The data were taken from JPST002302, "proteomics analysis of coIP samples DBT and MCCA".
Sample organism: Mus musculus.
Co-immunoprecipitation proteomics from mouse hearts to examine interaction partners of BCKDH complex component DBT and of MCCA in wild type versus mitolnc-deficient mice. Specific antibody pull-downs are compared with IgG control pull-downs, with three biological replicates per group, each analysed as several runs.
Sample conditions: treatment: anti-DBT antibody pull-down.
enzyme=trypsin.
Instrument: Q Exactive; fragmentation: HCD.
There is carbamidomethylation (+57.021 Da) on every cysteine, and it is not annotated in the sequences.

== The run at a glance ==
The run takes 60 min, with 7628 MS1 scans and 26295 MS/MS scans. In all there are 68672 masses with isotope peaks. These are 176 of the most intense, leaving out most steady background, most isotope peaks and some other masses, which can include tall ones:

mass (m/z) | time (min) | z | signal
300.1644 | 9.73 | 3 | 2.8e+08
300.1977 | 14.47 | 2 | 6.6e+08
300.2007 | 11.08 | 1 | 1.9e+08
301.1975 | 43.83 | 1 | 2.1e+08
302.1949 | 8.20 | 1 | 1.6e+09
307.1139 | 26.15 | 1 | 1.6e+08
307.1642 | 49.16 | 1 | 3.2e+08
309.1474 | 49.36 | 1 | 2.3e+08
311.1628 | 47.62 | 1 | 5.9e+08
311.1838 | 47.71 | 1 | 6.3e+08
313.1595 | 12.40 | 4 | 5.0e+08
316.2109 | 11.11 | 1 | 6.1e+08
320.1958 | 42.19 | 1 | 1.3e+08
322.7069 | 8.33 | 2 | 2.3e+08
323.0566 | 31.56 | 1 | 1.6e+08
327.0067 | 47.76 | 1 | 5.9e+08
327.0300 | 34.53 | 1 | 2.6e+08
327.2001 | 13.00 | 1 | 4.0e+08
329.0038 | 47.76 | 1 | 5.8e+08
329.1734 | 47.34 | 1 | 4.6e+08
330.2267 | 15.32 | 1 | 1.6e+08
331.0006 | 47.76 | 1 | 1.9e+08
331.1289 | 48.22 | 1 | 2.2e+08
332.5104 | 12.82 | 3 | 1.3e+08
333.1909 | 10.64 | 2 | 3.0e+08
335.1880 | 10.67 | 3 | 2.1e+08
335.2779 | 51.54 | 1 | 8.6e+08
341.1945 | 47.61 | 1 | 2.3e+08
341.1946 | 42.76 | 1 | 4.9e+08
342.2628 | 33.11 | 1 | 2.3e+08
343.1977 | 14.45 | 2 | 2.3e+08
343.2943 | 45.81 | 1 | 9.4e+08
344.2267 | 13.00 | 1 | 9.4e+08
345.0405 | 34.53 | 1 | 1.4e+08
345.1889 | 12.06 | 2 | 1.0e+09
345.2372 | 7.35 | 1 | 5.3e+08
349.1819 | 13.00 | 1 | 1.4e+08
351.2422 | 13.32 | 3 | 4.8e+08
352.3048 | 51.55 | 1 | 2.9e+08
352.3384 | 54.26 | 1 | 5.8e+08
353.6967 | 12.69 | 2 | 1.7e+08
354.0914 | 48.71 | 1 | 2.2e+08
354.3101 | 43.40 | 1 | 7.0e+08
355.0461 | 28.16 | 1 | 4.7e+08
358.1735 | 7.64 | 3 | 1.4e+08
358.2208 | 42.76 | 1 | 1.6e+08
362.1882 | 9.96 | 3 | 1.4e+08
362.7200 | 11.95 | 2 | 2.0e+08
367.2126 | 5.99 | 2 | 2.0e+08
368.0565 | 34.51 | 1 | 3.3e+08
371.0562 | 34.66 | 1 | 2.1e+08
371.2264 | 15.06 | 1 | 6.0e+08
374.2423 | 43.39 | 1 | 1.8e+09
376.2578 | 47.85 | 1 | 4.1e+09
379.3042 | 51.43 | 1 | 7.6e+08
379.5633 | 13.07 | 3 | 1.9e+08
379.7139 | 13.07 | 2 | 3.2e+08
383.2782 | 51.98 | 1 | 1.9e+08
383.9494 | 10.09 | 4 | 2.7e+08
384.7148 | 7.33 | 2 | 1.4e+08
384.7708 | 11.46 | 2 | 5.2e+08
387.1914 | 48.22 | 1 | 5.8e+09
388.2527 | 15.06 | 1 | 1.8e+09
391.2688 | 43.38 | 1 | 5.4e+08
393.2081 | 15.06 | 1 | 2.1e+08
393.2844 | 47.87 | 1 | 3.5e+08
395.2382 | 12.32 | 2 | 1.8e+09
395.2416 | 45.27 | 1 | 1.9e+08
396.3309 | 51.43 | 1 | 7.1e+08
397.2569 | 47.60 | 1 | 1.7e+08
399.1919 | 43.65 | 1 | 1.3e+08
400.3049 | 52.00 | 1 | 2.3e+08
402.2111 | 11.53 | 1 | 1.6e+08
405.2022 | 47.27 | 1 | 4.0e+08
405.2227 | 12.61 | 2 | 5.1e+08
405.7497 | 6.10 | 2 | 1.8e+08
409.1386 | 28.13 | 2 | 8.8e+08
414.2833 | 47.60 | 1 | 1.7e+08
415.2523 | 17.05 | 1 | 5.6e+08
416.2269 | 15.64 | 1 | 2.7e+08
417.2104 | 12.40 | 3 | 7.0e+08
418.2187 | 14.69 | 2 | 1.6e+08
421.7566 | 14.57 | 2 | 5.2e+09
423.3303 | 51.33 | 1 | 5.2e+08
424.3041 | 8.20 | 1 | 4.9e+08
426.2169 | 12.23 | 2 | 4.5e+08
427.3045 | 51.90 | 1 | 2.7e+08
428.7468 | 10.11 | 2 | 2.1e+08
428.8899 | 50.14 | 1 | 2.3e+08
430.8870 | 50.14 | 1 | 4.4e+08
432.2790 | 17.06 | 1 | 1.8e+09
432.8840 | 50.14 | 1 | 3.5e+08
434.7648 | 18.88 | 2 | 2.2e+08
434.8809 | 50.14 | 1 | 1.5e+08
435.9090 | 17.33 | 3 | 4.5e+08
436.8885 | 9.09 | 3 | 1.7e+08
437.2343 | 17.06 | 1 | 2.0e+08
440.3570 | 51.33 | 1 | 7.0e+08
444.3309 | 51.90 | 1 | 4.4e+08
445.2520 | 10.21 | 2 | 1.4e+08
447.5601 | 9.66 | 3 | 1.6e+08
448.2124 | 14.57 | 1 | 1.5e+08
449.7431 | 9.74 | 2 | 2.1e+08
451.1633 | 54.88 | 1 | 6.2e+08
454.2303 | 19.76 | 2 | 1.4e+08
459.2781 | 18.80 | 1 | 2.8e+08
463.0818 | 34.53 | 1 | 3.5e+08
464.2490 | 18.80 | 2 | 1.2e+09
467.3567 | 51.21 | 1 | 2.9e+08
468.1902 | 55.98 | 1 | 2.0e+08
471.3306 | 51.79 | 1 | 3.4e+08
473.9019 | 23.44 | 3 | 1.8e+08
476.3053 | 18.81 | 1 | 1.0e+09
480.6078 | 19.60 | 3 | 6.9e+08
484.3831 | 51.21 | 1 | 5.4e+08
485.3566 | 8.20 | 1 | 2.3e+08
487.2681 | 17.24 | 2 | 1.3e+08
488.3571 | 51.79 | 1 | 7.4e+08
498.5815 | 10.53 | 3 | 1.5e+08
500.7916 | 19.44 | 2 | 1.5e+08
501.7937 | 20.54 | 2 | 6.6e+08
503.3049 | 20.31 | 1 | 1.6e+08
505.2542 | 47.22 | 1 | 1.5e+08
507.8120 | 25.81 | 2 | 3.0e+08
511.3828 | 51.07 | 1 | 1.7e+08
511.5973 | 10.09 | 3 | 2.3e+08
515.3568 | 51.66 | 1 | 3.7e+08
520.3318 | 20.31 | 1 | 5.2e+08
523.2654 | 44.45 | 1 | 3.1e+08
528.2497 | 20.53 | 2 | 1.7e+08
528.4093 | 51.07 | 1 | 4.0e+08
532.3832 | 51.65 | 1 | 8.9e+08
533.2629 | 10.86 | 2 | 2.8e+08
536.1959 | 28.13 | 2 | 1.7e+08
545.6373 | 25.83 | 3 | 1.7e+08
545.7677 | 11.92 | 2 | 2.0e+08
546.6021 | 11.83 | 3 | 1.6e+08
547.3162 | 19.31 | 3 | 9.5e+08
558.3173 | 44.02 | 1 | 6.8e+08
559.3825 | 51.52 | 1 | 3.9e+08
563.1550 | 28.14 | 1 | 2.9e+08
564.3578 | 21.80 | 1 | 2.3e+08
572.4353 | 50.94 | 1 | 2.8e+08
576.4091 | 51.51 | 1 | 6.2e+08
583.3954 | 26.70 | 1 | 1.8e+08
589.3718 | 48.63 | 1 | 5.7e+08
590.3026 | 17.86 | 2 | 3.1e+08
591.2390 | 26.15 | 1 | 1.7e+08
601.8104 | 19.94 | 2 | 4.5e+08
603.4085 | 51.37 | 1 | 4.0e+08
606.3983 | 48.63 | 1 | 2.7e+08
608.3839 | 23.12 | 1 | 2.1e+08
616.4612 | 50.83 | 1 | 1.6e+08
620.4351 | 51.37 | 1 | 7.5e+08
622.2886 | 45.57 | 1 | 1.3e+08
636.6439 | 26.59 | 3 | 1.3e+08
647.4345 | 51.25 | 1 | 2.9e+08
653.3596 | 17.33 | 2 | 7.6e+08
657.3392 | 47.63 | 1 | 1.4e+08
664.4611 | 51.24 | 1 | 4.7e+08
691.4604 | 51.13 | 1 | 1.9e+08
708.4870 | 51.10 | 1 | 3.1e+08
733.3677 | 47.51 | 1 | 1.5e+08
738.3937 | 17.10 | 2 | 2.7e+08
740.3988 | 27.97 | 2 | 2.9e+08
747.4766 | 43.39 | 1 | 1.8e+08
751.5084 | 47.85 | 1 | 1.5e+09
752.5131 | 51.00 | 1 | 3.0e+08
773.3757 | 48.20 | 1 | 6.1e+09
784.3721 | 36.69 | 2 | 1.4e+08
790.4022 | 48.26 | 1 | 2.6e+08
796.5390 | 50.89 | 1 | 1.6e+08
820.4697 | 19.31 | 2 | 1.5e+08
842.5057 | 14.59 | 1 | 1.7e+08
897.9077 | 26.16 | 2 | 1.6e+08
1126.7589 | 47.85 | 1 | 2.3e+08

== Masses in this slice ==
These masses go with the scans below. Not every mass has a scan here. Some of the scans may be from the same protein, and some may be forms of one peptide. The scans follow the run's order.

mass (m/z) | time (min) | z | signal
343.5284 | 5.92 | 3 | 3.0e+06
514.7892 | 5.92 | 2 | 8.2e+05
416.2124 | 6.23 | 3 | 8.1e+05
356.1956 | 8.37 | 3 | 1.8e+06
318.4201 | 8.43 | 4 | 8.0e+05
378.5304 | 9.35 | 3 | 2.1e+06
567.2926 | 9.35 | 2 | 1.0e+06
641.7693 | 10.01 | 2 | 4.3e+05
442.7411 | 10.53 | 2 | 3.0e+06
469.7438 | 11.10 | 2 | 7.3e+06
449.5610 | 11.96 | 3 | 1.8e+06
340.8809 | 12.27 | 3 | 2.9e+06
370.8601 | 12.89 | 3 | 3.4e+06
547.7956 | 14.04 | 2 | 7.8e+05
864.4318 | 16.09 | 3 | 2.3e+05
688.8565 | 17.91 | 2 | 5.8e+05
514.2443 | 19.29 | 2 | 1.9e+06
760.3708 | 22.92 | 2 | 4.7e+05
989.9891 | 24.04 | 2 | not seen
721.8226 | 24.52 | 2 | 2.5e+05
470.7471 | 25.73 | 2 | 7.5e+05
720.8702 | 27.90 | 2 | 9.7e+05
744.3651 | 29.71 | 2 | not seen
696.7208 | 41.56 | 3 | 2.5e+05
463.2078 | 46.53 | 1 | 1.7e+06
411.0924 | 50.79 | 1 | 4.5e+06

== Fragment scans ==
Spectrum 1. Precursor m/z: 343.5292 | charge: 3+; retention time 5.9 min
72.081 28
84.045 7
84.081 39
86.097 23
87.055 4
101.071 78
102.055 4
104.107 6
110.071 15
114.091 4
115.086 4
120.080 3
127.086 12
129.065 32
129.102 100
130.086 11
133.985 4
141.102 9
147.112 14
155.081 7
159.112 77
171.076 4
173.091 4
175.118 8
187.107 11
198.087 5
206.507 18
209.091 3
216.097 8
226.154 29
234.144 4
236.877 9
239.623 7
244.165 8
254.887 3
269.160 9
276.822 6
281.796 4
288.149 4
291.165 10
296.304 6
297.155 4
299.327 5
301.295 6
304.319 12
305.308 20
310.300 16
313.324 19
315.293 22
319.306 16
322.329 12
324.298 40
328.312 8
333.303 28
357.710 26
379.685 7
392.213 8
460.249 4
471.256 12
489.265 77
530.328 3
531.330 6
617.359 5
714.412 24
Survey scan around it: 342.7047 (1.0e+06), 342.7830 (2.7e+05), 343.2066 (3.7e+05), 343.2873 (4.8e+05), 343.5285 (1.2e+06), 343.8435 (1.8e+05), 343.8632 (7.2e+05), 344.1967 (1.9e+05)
Likeliest peptide: GASVPKPTGSK [high]
Fragment annotation: 129.10 is y1-H2O, 101.07 is a2, 489.27 is y5, 84.08 is imm(K-NH3), 129.07 is b2, 72.08 is imm(V), 357.71 is y7 2+, 714.41 is y7, 147.11 is y1, 471.26 is y5-H2O, 130.09 is y1-NH3, 291.17 is y3, 392.21 is y4, 216.10 is b3, 617.36 is y6, 198.09 is b3-H2O, 234.14 is y2, 297.16 is b4-H2O

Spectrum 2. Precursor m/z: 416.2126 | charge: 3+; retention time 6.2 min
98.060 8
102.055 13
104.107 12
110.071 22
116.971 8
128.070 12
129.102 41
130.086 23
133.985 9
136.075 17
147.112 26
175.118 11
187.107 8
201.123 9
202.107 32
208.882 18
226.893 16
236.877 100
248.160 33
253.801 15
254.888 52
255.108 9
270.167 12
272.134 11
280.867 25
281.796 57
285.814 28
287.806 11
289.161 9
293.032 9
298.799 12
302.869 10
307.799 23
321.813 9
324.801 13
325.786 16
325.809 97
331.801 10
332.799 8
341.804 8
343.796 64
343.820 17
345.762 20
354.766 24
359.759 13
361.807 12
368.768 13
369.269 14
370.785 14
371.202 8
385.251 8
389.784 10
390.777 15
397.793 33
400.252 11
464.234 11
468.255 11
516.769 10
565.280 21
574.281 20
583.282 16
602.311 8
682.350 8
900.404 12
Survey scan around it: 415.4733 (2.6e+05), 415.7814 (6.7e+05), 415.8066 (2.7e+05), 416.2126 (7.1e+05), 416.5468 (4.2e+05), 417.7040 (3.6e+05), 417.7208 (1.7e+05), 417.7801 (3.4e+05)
Likeliest peptide: VDRPVDTSETK [fairly high]
Fragment annotation: 129.10 is y1-H2O, 248.16 is y2, 147.11 is y1, 130.09 is y1-NH3, 565.28 is y5, 574.28 is y10 2+, 102.06 is imm(E), 468.26 is b4, 464.23 is y4, 516.77 is y9 2+, 682.35 is b6, 371.20 is b3, 187.11 is a2

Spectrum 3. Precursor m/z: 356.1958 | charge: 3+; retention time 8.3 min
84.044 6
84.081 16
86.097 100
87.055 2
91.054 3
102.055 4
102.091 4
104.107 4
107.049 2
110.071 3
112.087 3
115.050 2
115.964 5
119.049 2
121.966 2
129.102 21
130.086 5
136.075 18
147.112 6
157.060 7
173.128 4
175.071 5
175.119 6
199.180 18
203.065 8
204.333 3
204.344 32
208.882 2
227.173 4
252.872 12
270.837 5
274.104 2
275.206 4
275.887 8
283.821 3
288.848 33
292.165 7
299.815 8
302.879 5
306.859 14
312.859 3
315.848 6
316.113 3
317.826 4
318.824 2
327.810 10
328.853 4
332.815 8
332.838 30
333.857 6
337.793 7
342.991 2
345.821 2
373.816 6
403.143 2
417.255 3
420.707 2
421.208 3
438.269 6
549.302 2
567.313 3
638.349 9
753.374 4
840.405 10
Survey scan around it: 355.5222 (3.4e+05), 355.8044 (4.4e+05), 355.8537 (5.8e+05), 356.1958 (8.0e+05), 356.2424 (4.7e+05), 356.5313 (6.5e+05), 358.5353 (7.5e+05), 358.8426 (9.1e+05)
Likeliest peptide: IISDAEYKK [high]
Fragment annotation: 86.10 is imm(L/I), 129.10 is y1-H2O, 199.18 is a2, 136.08 is imm(Y), 84.08 is imm(K-NH3), 840.41 is y7, 638.35 is y5, 147.11 is y1, 438.27 is y3, 84.04 is imm(E-H2O), 130.09 is y1-NH3, 275.21 is y2, 102.06 is imm(E), 753.37 is y6, 227.17 is b2, 567.31 is y4, 421.21 is int EYK, 316.11 is int DAE, 403.14 is int SDAE, 420.71 is y7 2+, 549.30 is y4-H2O, 274.10 is int SDA

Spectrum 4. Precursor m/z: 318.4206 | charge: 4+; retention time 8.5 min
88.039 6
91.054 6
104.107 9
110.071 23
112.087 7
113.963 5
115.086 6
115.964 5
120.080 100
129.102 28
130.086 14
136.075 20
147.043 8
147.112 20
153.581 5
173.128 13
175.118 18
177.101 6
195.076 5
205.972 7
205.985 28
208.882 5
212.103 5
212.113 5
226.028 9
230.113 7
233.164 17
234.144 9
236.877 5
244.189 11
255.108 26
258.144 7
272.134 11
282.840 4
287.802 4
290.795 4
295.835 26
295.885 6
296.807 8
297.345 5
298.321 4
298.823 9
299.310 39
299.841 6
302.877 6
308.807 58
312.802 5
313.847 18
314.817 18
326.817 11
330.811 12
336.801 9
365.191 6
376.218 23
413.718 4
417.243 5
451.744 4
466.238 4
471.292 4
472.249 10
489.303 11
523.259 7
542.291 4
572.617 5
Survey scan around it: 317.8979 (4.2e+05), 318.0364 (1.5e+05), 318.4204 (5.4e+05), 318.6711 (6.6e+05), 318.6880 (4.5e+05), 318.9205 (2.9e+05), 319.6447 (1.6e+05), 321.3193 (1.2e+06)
Likeliest peptide: DRPGFRPPNSK [high]
Fragment annotation: 120.08 is imm(F), 129.10 is y1-H2O, 255.11 is b2-NH3, 147.11 is y1, 130.09 is y1-NH3, 272.13 is b2, 234.14 is y2, 112.09 is imm(R-NH3), 88.04 is a1, 365.19 is b6 2+, 451.74 is y8 2+, 542.29 is y5, 413.72 is b7 2+

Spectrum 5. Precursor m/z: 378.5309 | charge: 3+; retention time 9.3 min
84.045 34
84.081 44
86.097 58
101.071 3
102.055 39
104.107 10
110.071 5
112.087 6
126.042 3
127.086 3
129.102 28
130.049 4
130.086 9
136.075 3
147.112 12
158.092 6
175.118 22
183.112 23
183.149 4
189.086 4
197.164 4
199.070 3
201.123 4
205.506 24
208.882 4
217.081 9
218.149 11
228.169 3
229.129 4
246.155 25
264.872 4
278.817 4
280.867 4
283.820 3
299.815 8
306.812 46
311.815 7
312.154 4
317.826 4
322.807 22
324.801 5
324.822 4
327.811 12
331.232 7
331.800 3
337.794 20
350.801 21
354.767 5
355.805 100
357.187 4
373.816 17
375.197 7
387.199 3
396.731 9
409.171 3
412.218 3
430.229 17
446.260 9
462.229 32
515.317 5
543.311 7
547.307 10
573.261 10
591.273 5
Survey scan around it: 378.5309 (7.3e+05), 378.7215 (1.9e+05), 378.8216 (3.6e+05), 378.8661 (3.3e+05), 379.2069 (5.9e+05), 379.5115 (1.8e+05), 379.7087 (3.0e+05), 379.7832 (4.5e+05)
Likeliest peptide: KVSDLESEAR [high]
Fragment annotation: 86.10 is imm(L/I), 84.08 is imm(K-NH3), 102.06 is imm(E), 84.05 is imm(E-H2O), 462.23 is y4, 246.16 is y2, 175.12 is y1, 430.23 is b4, 573.26 is y5-H2O, 543.31 is b5, 375.20 is y3, 112.09 is imm(R-NH3), 158.09 is y1-NH3, 515.32 is a5, 591.27 is y5, 229.13 is y2-NH3, 357.19 is y3-H2O, 228.17 is b2, 412.22 is b4-H2O

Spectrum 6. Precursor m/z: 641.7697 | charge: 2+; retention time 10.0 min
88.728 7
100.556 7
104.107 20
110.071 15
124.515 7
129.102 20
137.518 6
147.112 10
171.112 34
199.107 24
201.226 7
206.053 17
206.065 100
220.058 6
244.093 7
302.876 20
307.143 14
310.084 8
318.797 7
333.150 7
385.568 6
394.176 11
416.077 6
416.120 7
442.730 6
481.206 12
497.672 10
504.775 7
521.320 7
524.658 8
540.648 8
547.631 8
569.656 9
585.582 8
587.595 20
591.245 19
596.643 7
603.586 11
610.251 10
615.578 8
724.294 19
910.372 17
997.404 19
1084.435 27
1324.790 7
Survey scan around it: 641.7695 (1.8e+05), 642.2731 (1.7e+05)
Likeliest peptide: TPSSWNESSCK [high]
Fragment annotation: 171.11 is a2, 1084.44 is y9, 199.11 is b2, 129.10 is y1-H2O, 997.40 is y8, 724.29 is y6, 591.25 is y10 2+, 910.37 is y7, 307.14 is y2, 481.21 is y4, 394.18 is y3, 147.11 is y1, 610.25 is y5

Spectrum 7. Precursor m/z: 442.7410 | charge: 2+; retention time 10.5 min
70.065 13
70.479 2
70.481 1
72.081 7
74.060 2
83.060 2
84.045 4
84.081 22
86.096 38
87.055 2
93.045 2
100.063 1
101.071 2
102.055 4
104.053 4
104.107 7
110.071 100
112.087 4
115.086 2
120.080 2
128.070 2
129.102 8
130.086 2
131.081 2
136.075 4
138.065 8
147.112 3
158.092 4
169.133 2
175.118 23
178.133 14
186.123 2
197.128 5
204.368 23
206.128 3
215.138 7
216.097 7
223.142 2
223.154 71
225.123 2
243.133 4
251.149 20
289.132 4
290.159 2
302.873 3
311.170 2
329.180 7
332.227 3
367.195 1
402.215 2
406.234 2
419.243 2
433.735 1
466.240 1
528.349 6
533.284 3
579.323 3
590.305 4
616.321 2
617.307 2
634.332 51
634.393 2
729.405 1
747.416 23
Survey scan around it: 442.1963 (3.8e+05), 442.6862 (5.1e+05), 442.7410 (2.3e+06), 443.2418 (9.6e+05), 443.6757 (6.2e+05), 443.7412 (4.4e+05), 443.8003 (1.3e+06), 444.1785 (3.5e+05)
Likeliest peptide: HITNLMR [high]
Fragment annotation: 110.07 is imm(H), 223.15 is a2, 634.33 is y5, 86.10 is imm(L/I), 175.12 is y1, 747.42 is y6, 251.15 is b2, 215.14 is int IT, 216.10 is int TN, 329.18 is int ITN, 197.13 is int IT-H2O, 104.05 is imm(M), 112.09 is imm(R-NH3), 158.09 is y1-NH3, 289.13 is y2-NH3, 533.28 is y4, 579.32 is b5, 402.22 is y3-NH3, 311.17 is int ITN-H2O, 419.24 is y3, 87.06 is imm(N), 617.31 is y5-NH3, 616.32 is y5-H2O, 74.06 is imm(T), 433.74 is precursor-H2O 2+, 729.41 is y6-H2O, 466.24 is b4

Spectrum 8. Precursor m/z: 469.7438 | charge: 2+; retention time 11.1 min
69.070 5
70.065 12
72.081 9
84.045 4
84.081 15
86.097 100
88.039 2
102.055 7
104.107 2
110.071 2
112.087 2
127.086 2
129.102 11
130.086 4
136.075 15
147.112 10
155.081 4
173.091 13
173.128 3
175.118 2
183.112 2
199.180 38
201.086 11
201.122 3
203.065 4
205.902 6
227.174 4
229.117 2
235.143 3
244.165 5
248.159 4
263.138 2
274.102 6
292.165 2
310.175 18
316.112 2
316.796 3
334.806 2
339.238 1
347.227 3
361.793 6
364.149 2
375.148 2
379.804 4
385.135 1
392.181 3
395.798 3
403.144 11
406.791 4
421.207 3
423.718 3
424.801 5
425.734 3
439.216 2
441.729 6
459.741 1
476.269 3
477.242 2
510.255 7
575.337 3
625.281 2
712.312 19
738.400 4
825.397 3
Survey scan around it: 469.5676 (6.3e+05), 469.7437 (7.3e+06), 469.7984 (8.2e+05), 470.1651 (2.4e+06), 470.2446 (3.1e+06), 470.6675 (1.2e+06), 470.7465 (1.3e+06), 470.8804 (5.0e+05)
Against scan 3, the neutral mass is about 128.09 Da lighter. Recurring here: scan 3's b2 and y1. Moved by the same mass: that scan's y3 to 310.18 (y2 here), y4 to 439.22 (y3 here), y5 to 510.26 (y4 here), y6 to 625.28 (y5 here), y7 to 712.31 (y6 here).
Likeliest peptide: IISDAEYK [high]
Fragment annotation: 86.10 is imm(L/I), 199.18 is a2, 712.31 is y6, 310.18 is y2, 84.08 is imm(K-NH3), 136.08 is imm(Y), 173.09 is int AE-CO, 129.10 is y1-H2O, 403.14 is int SDAE, 201.09 is int AE, 147.11 is y1, 102.06 is imm(E), 510.26 is y4, 274.10 is int SDA, 227.17 is b2, 84.05 is imm(E-H2O), 130.09 is y1-NH3, 203.07 is int SD, 825.40 is y7, 173.13 is int IS-CO, 201.12 is int IS, 421.21 is y3-H2O, 292.17 is y2-H2O, 625.28 is y5, 439.22 is y3, 88.04 is imm(D), 316.11 is int DAE, 364.15 is int AEY, 183.11 is int IS-H2O

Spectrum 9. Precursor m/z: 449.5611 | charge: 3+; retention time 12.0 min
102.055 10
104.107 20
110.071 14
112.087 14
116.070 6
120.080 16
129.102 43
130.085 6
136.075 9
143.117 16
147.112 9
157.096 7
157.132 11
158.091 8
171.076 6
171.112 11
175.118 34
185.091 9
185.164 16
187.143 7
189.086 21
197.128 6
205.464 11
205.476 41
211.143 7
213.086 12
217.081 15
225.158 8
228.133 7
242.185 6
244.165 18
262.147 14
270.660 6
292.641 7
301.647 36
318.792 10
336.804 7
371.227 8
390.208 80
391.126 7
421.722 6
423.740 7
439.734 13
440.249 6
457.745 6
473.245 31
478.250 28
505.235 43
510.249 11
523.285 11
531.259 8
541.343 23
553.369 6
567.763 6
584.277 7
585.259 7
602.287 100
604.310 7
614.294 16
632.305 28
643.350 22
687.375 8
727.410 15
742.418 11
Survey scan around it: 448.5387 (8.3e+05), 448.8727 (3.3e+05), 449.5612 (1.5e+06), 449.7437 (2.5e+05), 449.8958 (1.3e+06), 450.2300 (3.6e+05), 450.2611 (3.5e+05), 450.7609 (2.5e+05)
Likeliest peptide: KLECTLPDGTGR [high]
Fragment annotation: 602.29 is y6, 390.21 is y4, 505.24 is y5, 301.65 is y6 2+, 175.12 is y1, 632.31 is b5, 614.29 is b5-H2O, 112.09 is imm(R-NH3), 102.06 is imm(E), 371.23 is b3, 158.09 is y1-NH3, 531.26 is b4, 225.16 is b2-NH3, 585.26 is y6-NH3, 584.28 is y6-H2O, 604.31 is a5, 292.64 is y6-H2O 2+, 391.13 is int ECT, 242.19 is b2, 421.72 is b7 2+

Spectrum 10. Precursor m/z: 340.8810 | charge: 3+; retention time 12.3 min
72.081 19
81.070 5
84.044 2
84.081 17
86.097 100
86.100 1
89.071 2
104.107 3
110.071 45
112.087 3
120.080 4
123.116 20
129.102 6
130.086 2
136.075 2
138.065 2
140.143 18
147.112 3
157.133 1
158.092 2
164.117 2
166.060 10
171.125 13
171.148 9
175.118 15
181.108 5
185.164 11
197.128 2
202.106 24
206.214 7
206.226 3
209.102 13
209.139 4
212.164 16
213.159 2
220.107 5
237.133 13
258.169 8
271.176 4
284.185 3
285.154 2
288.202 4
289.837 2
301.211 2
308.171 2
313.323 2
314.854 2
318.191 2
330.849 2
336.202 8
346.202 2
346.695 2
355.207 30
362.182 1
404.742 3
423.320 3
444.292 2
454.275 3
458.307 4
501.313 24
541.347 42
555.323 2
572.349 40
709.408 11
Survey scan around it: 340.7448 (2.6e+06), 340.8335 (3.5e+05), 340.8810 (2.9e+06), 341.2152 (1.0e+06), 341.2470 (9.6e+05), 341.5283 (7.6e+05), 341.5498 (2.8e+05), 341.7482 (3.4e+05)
Likeliest peptide: IVVHAGGVIR [high]
Fragment annotation: 86.10 is imm(L/I), 110.07 is imm(H), 572.35 is y6, 355.21 is y7 2+, 501.31 is y5, 72.08 is imm(V), 175.12 is y1, 237.13 is int VH, 209.10 is int HA, 709.41 is y7, 185.16 is a2, 336.20 is int VVH, 181.11 is int HA-CO, 271.18 is y2-NH3, 209.14 is int VH-CO, 288.20 is y2, 404.74 is y8 2+, 454.28 is y9 2+, 112.09 is imm(R-NH3), 285.15 is int AGGV, 308.17 is int VHA, 213.16 is b2, 346.70 is y7-NH3 2+, 444.29 is y4, 158.09 is y1-NH3, 555.32 is y6-NH3

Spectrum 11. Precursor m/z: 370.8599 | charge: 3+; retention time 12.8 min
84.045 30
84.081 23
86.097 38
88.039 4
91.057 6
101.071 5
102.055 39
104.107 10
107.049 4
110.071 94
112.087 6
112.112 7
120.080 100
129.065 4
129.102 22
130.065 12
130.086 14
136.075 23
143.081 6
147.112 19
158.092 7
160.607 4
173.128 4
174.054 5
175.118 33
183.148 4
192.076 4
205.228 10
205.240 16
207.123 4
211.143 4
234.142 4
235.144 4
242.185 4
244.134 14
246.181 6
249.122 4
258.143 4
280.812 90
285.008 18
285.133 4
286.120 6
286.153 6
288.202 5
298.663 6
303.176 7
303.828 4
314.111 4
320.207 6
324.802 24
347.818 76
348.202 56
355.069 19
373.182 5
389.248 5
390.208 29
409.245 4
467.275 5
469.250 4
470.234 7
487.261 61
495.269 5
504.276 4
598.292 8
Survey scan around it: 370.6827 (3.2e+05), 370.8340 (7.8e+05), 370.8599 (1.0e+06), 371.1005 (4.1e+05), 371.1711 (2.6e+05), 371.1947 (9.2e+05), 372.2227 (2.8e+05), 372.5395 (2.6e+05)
Likeliest peptide: DSVGKHSGAPR [very low]
Fragment annotation: 110.07 is imm(H), 487.26 is b5, 175.12 is y1, 84.08 is imm(K-NH3), 244.13 is b5 2+, 470.23 is y5-NH3, 158.09 is y1-NH3, 112.09 is imm(R-NH3), 469.25 is b5-H2O, 88.04 is a1

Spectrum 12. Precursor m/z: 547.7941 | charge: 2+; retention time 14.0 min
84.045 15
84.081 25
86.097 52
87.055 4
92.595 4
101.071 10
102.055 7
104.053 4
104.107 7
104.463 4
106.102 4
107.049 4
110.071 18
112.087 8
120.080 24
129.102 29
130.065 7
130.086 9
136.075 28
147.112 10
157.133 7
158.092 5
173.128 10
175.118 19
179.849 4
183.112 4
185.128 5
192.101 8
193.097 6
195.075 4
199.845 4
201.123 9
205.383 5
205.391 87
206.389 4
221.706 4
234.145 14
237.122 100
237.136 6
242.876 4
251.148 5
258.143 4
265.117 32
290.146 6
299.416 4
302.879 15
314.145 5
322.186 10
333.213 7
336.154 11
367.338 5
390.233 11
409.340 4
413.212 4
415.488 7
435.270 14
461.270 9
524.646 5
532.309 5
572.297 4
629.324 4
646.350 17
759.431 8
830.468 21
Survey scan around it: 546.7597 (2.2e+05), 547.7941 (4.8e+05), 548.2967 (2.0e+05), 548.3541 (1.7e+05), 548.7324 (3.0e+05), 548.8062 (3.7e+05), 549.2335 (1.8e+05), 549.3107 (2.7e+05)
Likeliest peptide: TYALNAAGVSK [high]
Fragment annotation: 237.12 is a2, 86.10 is imm(L/I), 265.12 is b2, 129.10 is y1-H2O, 136.08 is imm(Y), 84.08 is imm(K-NH3), 830.47 is y9, 646.35 is y7, 234.15 is y2, 390.23 is y4, 336.15 is b3, 147.11 is y1, 130.09 is y1-NH3, 461.27 is y5, 759.43 is y8, 157.13 is int AL-CO, 333.21 is y3, 532.31 is y6, 314.15 is int NAAG, 185.13 is int AL, 258.14 is y6-NH3 2+, 629.32 is y7-NH3, 87.06 is imm(N)

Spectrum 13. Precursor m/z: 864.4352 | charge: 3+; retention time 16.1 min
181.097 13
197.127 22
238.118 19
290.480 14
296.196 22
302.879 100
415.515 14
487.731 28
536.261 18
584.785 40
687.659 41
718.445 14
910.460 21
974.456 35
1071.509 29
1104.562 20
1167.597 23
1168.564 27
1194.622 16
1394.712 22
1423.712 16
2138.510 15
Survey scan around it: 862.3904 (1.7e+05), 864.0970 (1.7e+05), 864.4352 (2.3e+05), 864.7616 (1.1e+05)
Likeliest peptide: MPPAPSHPVGPVPSAPPPPEQM[+15.9949]QTK picked at isotope +1 [low]
Fragment annotation: 584.79 is y10 2+, 974.46 is y8, 1071.51 is y9, 487.73 is y8 2+, 1168.56 is y10, 1167.60 is b12, 910.46 is y8-CH4SO, 1104.56 is y10-CH4SO, 536.26 is y9 2+

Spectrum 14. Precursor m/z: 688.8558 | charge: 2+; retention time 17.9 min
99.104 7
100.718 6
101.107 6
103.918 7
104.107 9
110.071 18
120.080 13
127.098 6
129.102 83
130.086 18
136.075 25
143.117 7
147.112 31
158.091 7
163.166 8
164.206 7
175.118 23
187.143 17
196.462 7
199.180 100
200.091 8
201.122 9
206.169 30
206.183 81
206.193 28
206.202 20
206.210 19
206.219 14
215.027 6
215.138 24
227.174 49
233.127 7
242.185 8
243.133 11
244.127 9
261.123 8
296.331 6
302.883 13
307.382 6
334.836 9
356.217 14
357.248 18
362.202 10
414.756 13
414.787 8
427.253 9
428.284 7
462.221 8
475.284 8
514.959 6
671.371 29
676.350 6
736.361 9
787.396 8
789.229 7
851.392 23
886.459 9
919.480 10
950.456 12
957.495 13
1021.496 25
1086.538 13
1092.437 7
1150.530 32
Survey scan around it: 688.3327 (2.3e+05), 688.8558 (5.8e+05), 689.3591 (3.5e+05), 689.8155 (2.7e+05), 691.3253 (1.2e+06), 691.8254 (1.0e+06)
Likeliest peptide: LIEAVDNM[+15.9949]LTNK [high]
Fragment annotation: 199.18 is a2, 129.10 is y1-H2O, 227.17 is b2, 1150.53 is y10, 147.11 is y1, 1021.50 is y9, 851.39 is y7, 130.09 is y1-NH3, 356.22 is b3, 1086.54 is y10-CH4SO, 957.50 is y9-CH4SO, 950.46 is y8, 362.20 is y3, 244.13 is y2-NH3, 886.46 is y8-CH4SO, 427.25 is b4, 736.36 is y6, 475.28 is y4, 787.40 is y7-CH4SO, 101.11 is imm(K)

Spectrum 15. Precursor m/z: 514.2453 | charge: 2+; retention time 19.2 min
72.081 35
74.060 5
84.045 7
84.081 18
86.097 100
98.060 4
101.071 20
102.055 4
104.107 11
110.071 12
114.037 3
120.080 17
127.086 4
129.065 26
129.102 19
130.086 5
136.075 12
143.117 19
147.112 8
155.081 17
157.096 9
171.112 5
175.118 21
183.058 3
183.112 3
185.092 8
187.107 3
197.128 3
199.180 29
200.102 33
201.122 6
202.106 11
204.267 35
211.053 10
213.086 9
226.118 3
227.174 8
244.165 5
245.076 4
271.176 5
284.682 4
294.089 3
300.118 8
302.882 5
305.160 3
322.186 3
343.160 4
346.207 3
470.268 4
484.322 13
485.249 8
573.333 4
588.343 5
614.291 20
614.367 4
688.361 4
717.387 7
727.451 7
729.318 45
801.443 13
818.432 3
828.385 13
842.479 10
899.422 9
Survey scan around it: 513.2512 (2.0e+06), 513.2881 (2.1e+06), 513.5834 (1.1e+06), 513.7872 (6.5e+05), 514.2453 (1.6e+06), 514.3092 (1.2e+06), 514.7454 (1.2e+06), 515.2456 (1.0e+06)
Likeliest peptide: GAAVDEYFR [high]
Fragment annotation: 729.32 is y5, 72.08 is imm(V), 200.10 is b3, 129.07 is b2, 175.12 is y1, 614.29 is y4, 101.07 is a2, 120.08 is imm(F), 828.39 is y6, 136.08 is imm(Y), 899.42 is y7, 485.25 is y3, 84.05 is imm(E-H2O), 102.06 is imm(E), 322.19 is y2, 305.16 is y2-NH3
Apparently also in the isolation window: IILDNLQAK, 2+, precursor 514.31. Ions: 147.11 is y1, 227.17 is b2, 346.21 is y3, 573.33 is y5, 688.36 is y6, 801.44 is y7

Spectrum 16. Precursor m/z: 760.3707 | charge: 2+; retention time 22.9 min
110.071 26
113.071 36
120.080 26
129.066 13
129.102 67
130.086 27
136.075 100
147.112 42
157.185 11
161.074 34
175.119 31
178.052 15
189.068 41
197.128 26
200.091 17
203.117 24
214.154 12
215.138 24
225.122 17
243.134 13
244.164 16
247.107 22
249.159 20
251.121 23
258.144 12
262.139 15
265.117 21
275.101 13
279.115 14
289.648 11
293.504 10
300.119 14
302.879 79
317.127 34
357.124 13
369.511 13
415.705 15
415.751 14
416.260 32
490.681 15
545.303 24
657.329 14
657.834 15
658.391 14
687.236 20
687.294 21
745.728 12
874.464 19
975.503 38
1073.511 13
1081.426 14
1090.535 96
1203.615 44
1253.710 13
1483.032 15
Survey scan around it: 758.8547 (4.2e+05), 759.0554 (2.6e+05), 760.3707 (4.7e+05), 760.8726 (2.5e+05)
Likeliest peptide: GMQIDTDTLEIQR [high]
Fragment annotation: 1090.54 is y9, 1203.62 is y10, 189.07 is b2, 975.50 is y8, 317.13 is b3, 161.07 is a2, 416.26 is y3, 175.12 is y1, 545.30 is y4, 874.46 is y7, 657.83 is y11-NH3 2+, 658.39 is y5, 1073.51 is y9-NH3

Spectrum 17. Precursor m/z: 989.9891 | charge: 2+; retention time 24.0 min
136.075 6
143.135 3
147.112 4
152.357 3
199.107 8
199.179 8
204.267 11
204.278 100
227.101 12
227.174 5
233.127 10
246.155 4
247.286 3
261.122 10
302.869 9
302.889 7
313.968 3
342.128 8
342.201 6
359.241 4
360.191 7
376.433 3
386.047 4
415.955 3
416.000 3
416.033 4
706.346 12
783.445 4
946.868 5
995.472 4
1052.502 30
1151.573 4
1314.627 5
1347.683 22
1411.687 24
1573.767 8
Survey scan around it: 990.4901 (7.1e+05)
Likeliest peptide: LLDPEPYVGEM[+15.9949]STATLAR [high]
Fragment annotation: 1052.50 is y10, 1411.69 is y13, 1347.68 is y13-CH4SO, 706.35 is y13 2+, 342.13 is int DPE, 199.18 is a2, 360.19 is int PYV, 136.08 is imm(Y), 342.20 is b3, 227.17 is b2, 1314.63 is y12, 995.47 is y9, 246.16 is y2, 1151.57 is y11, 359.24 is y3

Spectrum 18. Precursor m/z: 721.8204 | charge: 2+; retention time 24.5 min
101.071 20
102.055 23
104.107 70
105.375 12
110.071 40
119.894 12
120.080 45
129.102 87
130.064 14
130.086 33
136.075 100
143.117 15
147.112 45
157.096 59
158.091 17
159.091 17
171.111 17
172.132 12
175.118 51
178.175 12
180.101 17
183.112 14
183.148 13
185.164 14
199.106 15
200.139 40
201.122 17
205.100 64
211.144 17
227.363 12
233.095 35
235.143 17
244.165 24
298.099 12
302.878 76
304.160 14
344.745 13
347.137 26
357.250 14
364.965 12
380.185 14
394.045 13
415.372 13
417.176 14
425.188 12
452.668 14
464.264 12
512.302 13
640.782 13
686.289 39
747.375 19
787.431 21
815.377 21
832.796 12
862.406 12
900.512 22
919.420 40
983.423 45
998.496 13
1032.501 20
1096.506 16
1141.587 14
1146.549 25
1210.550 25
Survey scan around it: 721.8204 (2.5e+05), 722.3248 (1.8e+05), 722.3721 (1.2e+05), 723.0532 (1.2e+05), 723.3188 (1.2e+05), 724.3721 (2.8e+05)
Likeliest peptide: TMNLGDFNDIM[+15.9949]R [fairly high]
Fragment annotation: 205.10 is a2, 175.12 is y1, 983.42 is y8, 120.08 is imm(F), 919.42 is y8-CH4SO, 233.10 is b2, 347.14 is b3, 1146.55 is y10-CH4SO, 1210.55 is y10, 1032.50 is y9-CH4SO, 747.38 is y6-CH4SO, 158.09 is y1-NH3, 1096.51 is y9, 862.41 is y7-CH4SO

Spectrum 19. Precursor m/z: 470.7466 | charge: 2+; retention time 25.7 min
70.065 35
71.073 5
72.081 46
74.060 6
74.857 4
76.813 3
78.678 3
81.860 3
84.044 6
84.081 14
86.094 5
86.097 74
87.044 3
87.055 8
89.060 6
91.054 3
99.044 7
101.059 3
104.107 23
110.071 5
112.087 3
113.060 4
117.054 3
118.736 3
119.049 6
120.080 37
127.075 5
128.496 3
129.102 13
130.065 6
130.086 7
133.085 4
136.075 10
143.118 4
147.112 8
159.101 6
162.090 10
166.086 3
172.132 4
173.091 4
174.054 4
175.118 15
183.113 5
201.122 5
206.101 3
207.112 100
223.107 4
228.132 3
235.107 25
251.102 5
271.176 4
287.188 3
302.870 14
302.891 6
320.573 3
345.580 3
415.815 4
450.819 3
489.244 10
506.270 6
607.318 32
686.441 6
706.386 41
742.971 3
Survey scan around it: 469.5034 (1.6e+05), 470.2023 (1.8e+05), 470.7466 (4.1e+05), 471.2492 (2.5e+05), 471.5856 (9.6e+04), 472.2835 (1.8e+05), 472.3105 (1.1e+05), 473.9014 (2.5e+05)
Likeliest peptide: SFVTW[+31.9898]LR [fairly high]
Fragment annotation: 207.11 is a2, 86.10 is imm(L/I), 72.08 is imm(V), 706.39 is y5, 120.08 is imm(F), 607.32 is y4, 235.11 is b2, 175.12 is y1, 489.24 is y3-NH3, 74.06 is imm(T), 506.27 is y3, 183.11 is int VT-H2O, 201.12 is int VT, 271.18 is y2-NH3, 112.09 is imm(R-NH3)

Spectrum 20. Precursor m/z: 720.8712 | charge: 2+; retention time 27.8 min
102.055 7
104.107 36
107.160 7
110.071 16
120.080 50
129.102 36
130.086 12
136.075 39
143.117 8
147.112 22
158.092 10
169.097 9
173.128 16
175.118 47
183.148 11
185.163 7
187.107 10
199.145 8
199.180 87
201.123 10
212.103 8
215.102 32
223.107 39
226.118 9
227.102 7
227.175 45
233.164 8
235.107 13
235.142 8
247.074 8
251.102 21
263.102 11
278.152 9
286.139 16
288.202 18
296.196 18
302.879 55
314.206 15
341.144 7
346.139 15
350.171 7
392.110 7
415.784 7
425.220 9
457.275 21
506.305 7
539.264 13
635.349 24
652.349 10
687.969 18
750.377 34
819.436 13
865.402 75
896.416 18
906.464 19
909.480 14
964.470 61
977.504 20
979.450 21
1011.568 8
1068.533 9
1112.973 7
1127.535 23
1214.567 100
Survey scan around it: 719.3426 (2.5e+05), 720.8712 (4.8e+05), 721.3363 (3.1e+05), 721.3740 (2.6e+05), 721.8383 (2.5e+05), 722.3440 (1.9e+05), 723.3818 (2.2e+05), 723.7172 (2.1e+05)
Likeliest peptide: LLSYVDDEAFIR [high]
Fragment annotation: 1214.57 is y10, 199.18 is a2, 865.40 is y7, 964.47 is y8, 120.08 is imm(F), 175.12 is y1, 227.18 is b2, 136.08 is imm(Y), 223.11 is int SY-CO, 750.38 is y6, 635.35 is y5, 1127.54 is y9, 251.10 is int SY, 296.20 is b3-H2O, 288.20 is y2, 173.13 is int LS-CO, 314.21 is b3, 201.12 is int LS, 158.09 is y1-NH3, 506.31 is y4, 350.17 is int SYV, 102.06 is imm(E)
Apparently also in the isolation window: VDALM[+15.9949]DEINFMK, 2+, precursor 721.34. Ions: 147.11 is y1, 215.10 is b2, 278.15 is y2, 286.14 is b3, 425.22 is y3, 539.26 is y4, 652.35 is y5, 896.42 is y7

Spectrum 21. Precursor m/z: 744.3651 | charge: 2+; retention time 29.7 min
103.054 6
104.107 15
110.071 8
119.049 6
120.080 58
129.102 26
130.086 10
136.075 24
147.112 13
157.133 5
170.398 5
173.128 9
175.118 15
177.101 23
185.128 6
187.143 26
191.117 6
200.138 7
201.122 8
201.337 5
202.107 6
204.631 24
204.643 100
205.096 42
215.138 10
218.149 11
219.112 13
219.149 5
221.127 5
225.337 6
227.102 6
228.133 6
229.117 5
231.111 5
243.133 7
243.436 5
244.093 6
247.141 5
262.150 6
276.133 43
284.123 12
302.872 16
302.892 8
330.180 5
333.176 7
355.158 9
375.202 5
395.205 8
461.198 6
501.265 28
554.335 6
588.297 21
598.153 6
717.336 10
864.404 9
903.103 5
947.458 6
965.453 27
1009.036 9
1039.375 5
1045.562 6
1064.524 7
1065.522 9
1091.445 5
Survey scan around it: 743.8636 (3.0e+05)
Likeliest peptide: no confident match

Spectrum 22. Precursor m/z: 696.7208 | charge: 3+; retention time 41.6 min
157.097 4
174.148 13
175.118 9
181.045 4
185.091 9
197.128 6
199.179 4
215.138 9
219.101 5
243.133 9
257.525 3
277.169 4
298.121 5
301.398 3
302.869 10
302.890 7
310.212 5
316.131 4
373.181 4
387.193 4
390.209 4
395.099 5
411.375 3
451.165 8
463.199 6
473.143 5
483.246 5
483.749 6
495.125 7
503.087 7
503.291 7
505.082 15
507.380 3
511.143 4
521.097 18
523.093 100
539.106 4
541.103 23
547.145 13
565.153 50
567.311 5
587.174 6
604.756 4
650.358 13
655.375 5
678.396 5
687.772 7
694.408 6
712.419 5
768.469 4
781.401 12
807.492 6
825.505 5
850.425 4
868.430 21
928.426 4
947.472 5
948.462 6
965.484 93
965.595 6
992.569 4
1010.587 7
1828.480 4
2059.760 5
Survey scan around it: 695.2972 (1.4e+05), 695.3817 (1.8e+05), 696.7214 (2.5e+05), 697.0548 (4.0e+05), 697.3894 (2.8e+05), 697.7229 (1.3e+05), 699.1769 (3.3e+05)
Likeliest peptide: ELIKDLLNALPSMFINTR [high]
Fragment annotation: 965.48 is y8, 868.43 is y7, 650.36 is y5, 781.40 is y6, 243.13 is b2, 215.14 is a2, 175.12 is y1, 503.29 is y4, 1010.59 is b9, 807.49 is b7-H2O, 463.20 is int PSMF, 483.75 is y8 2+ iso1, 948.46 is y8-NH3, 694.41 is b6-H2O, 298.12 is int PSM-H2O, 825.51 is b7, 483.25 is y8 2+, 947.47 is y8-H2O, 712.42 is b6, 390.21 is y3, 992.57 is b9-H2O, 850.43 is y7-H2O, 316.13 is int PSM, 373.18 is y3-NH3

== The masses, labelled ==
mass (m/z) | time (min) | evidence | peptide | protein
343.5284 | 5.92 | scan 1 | GASVPKPTGSK | Tnrc6b
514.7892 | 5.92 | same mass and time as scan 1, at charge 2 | GASVPKPTGSK | Tnrc6b
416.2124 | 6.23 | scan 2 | VDRPVDTSETK | Ttn
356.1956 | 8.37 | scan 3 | IISDAEYKK | Nebl
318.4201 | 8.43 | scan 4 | DRPGFRPPNSK | Tnrc6b
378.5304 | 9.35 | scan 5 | KVSDLESEAR | Lamc1
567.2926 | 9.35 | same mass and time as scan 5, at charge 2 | KVSDLESEAR | Lamc1
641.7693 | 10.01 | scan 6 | TPSSWNESSCK | Tnrc6b
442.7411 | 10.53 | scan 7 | HITNLMR | Nebl
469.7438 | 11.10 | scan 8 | IISDAEYK | Nebl
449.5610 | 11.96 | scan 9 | KLECTLPDGTGR | Nid2
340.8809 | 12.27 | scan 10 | IVVHAGGVIR | Ttn
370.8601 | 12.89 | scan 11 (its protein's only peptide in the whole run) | DSVGKHSGAPR (only a guess) | Nhsl3, if the peptide is right (rests on one peptide)
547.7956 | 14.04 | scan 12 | TYALNAAGVSK | Ttn
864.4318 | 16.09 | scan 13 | MPPAPSHPVGPVPSAPPPPEQM[+15.9949]QTK picked at isotope +1 (uncertain) | Sec24b, if the peptide is right
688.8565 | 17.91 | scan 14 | LIEAVDNM[+15.9949]LTNK | Ehd4
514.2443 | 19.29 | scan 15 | GAAVDEYFR | Carm1
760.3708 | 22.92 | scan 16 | GMQIDTDTLEIQR | Nebl
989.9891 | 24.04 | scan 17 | LLDPEPYVGEM[+15.9949]STATLAR | Cand2
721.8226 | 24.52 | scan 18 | TMNLGDFNDIM[+15.9949]R | Tnrc6b
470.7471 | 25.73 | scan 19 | SFVTW[+31.9898]LR | Sec24b
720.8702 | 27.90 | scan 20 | LLSYVDDEAFIR | Pygm
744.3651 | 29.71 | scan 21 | no label | -
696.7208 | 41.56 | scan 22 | ELIKDLLNALPSMFINTR | Sec24b
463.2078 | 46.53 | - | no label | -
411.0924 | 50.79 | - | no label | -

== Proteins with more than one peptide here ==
- Scans 1, 4, 6 and 18: 4 peptides of Trinucleotide repeat-containing gene 6B protein (Tnrc6b, Q8BKI2). These scans cover residues 496-506, 755-765, 1131-1142 and 1144-1154 of its 1810 residues.
- Scans 2, 10 and 12: 3 peptides of Titin (Ttn, A2ASS6). These scans cover residues 1970-1980, 18323-18332 and 30704-30714 of its 35213 residues.
- Scans 3, 7, 8 and 16: 4 peptides of Nebulette (Nebl, B7ZCI2). These scans cover residues 191-199, 402-408 and 461-473 of its 1014 residues.
- Scans 19 and 22: 2 peptides of SEC24 homolog B, COPII coat complex component (Sec24b, Q80ZX0). These scans cover residues 750-767 and 1195-1201 of its 1251 residues. Scan 13 may belong here too.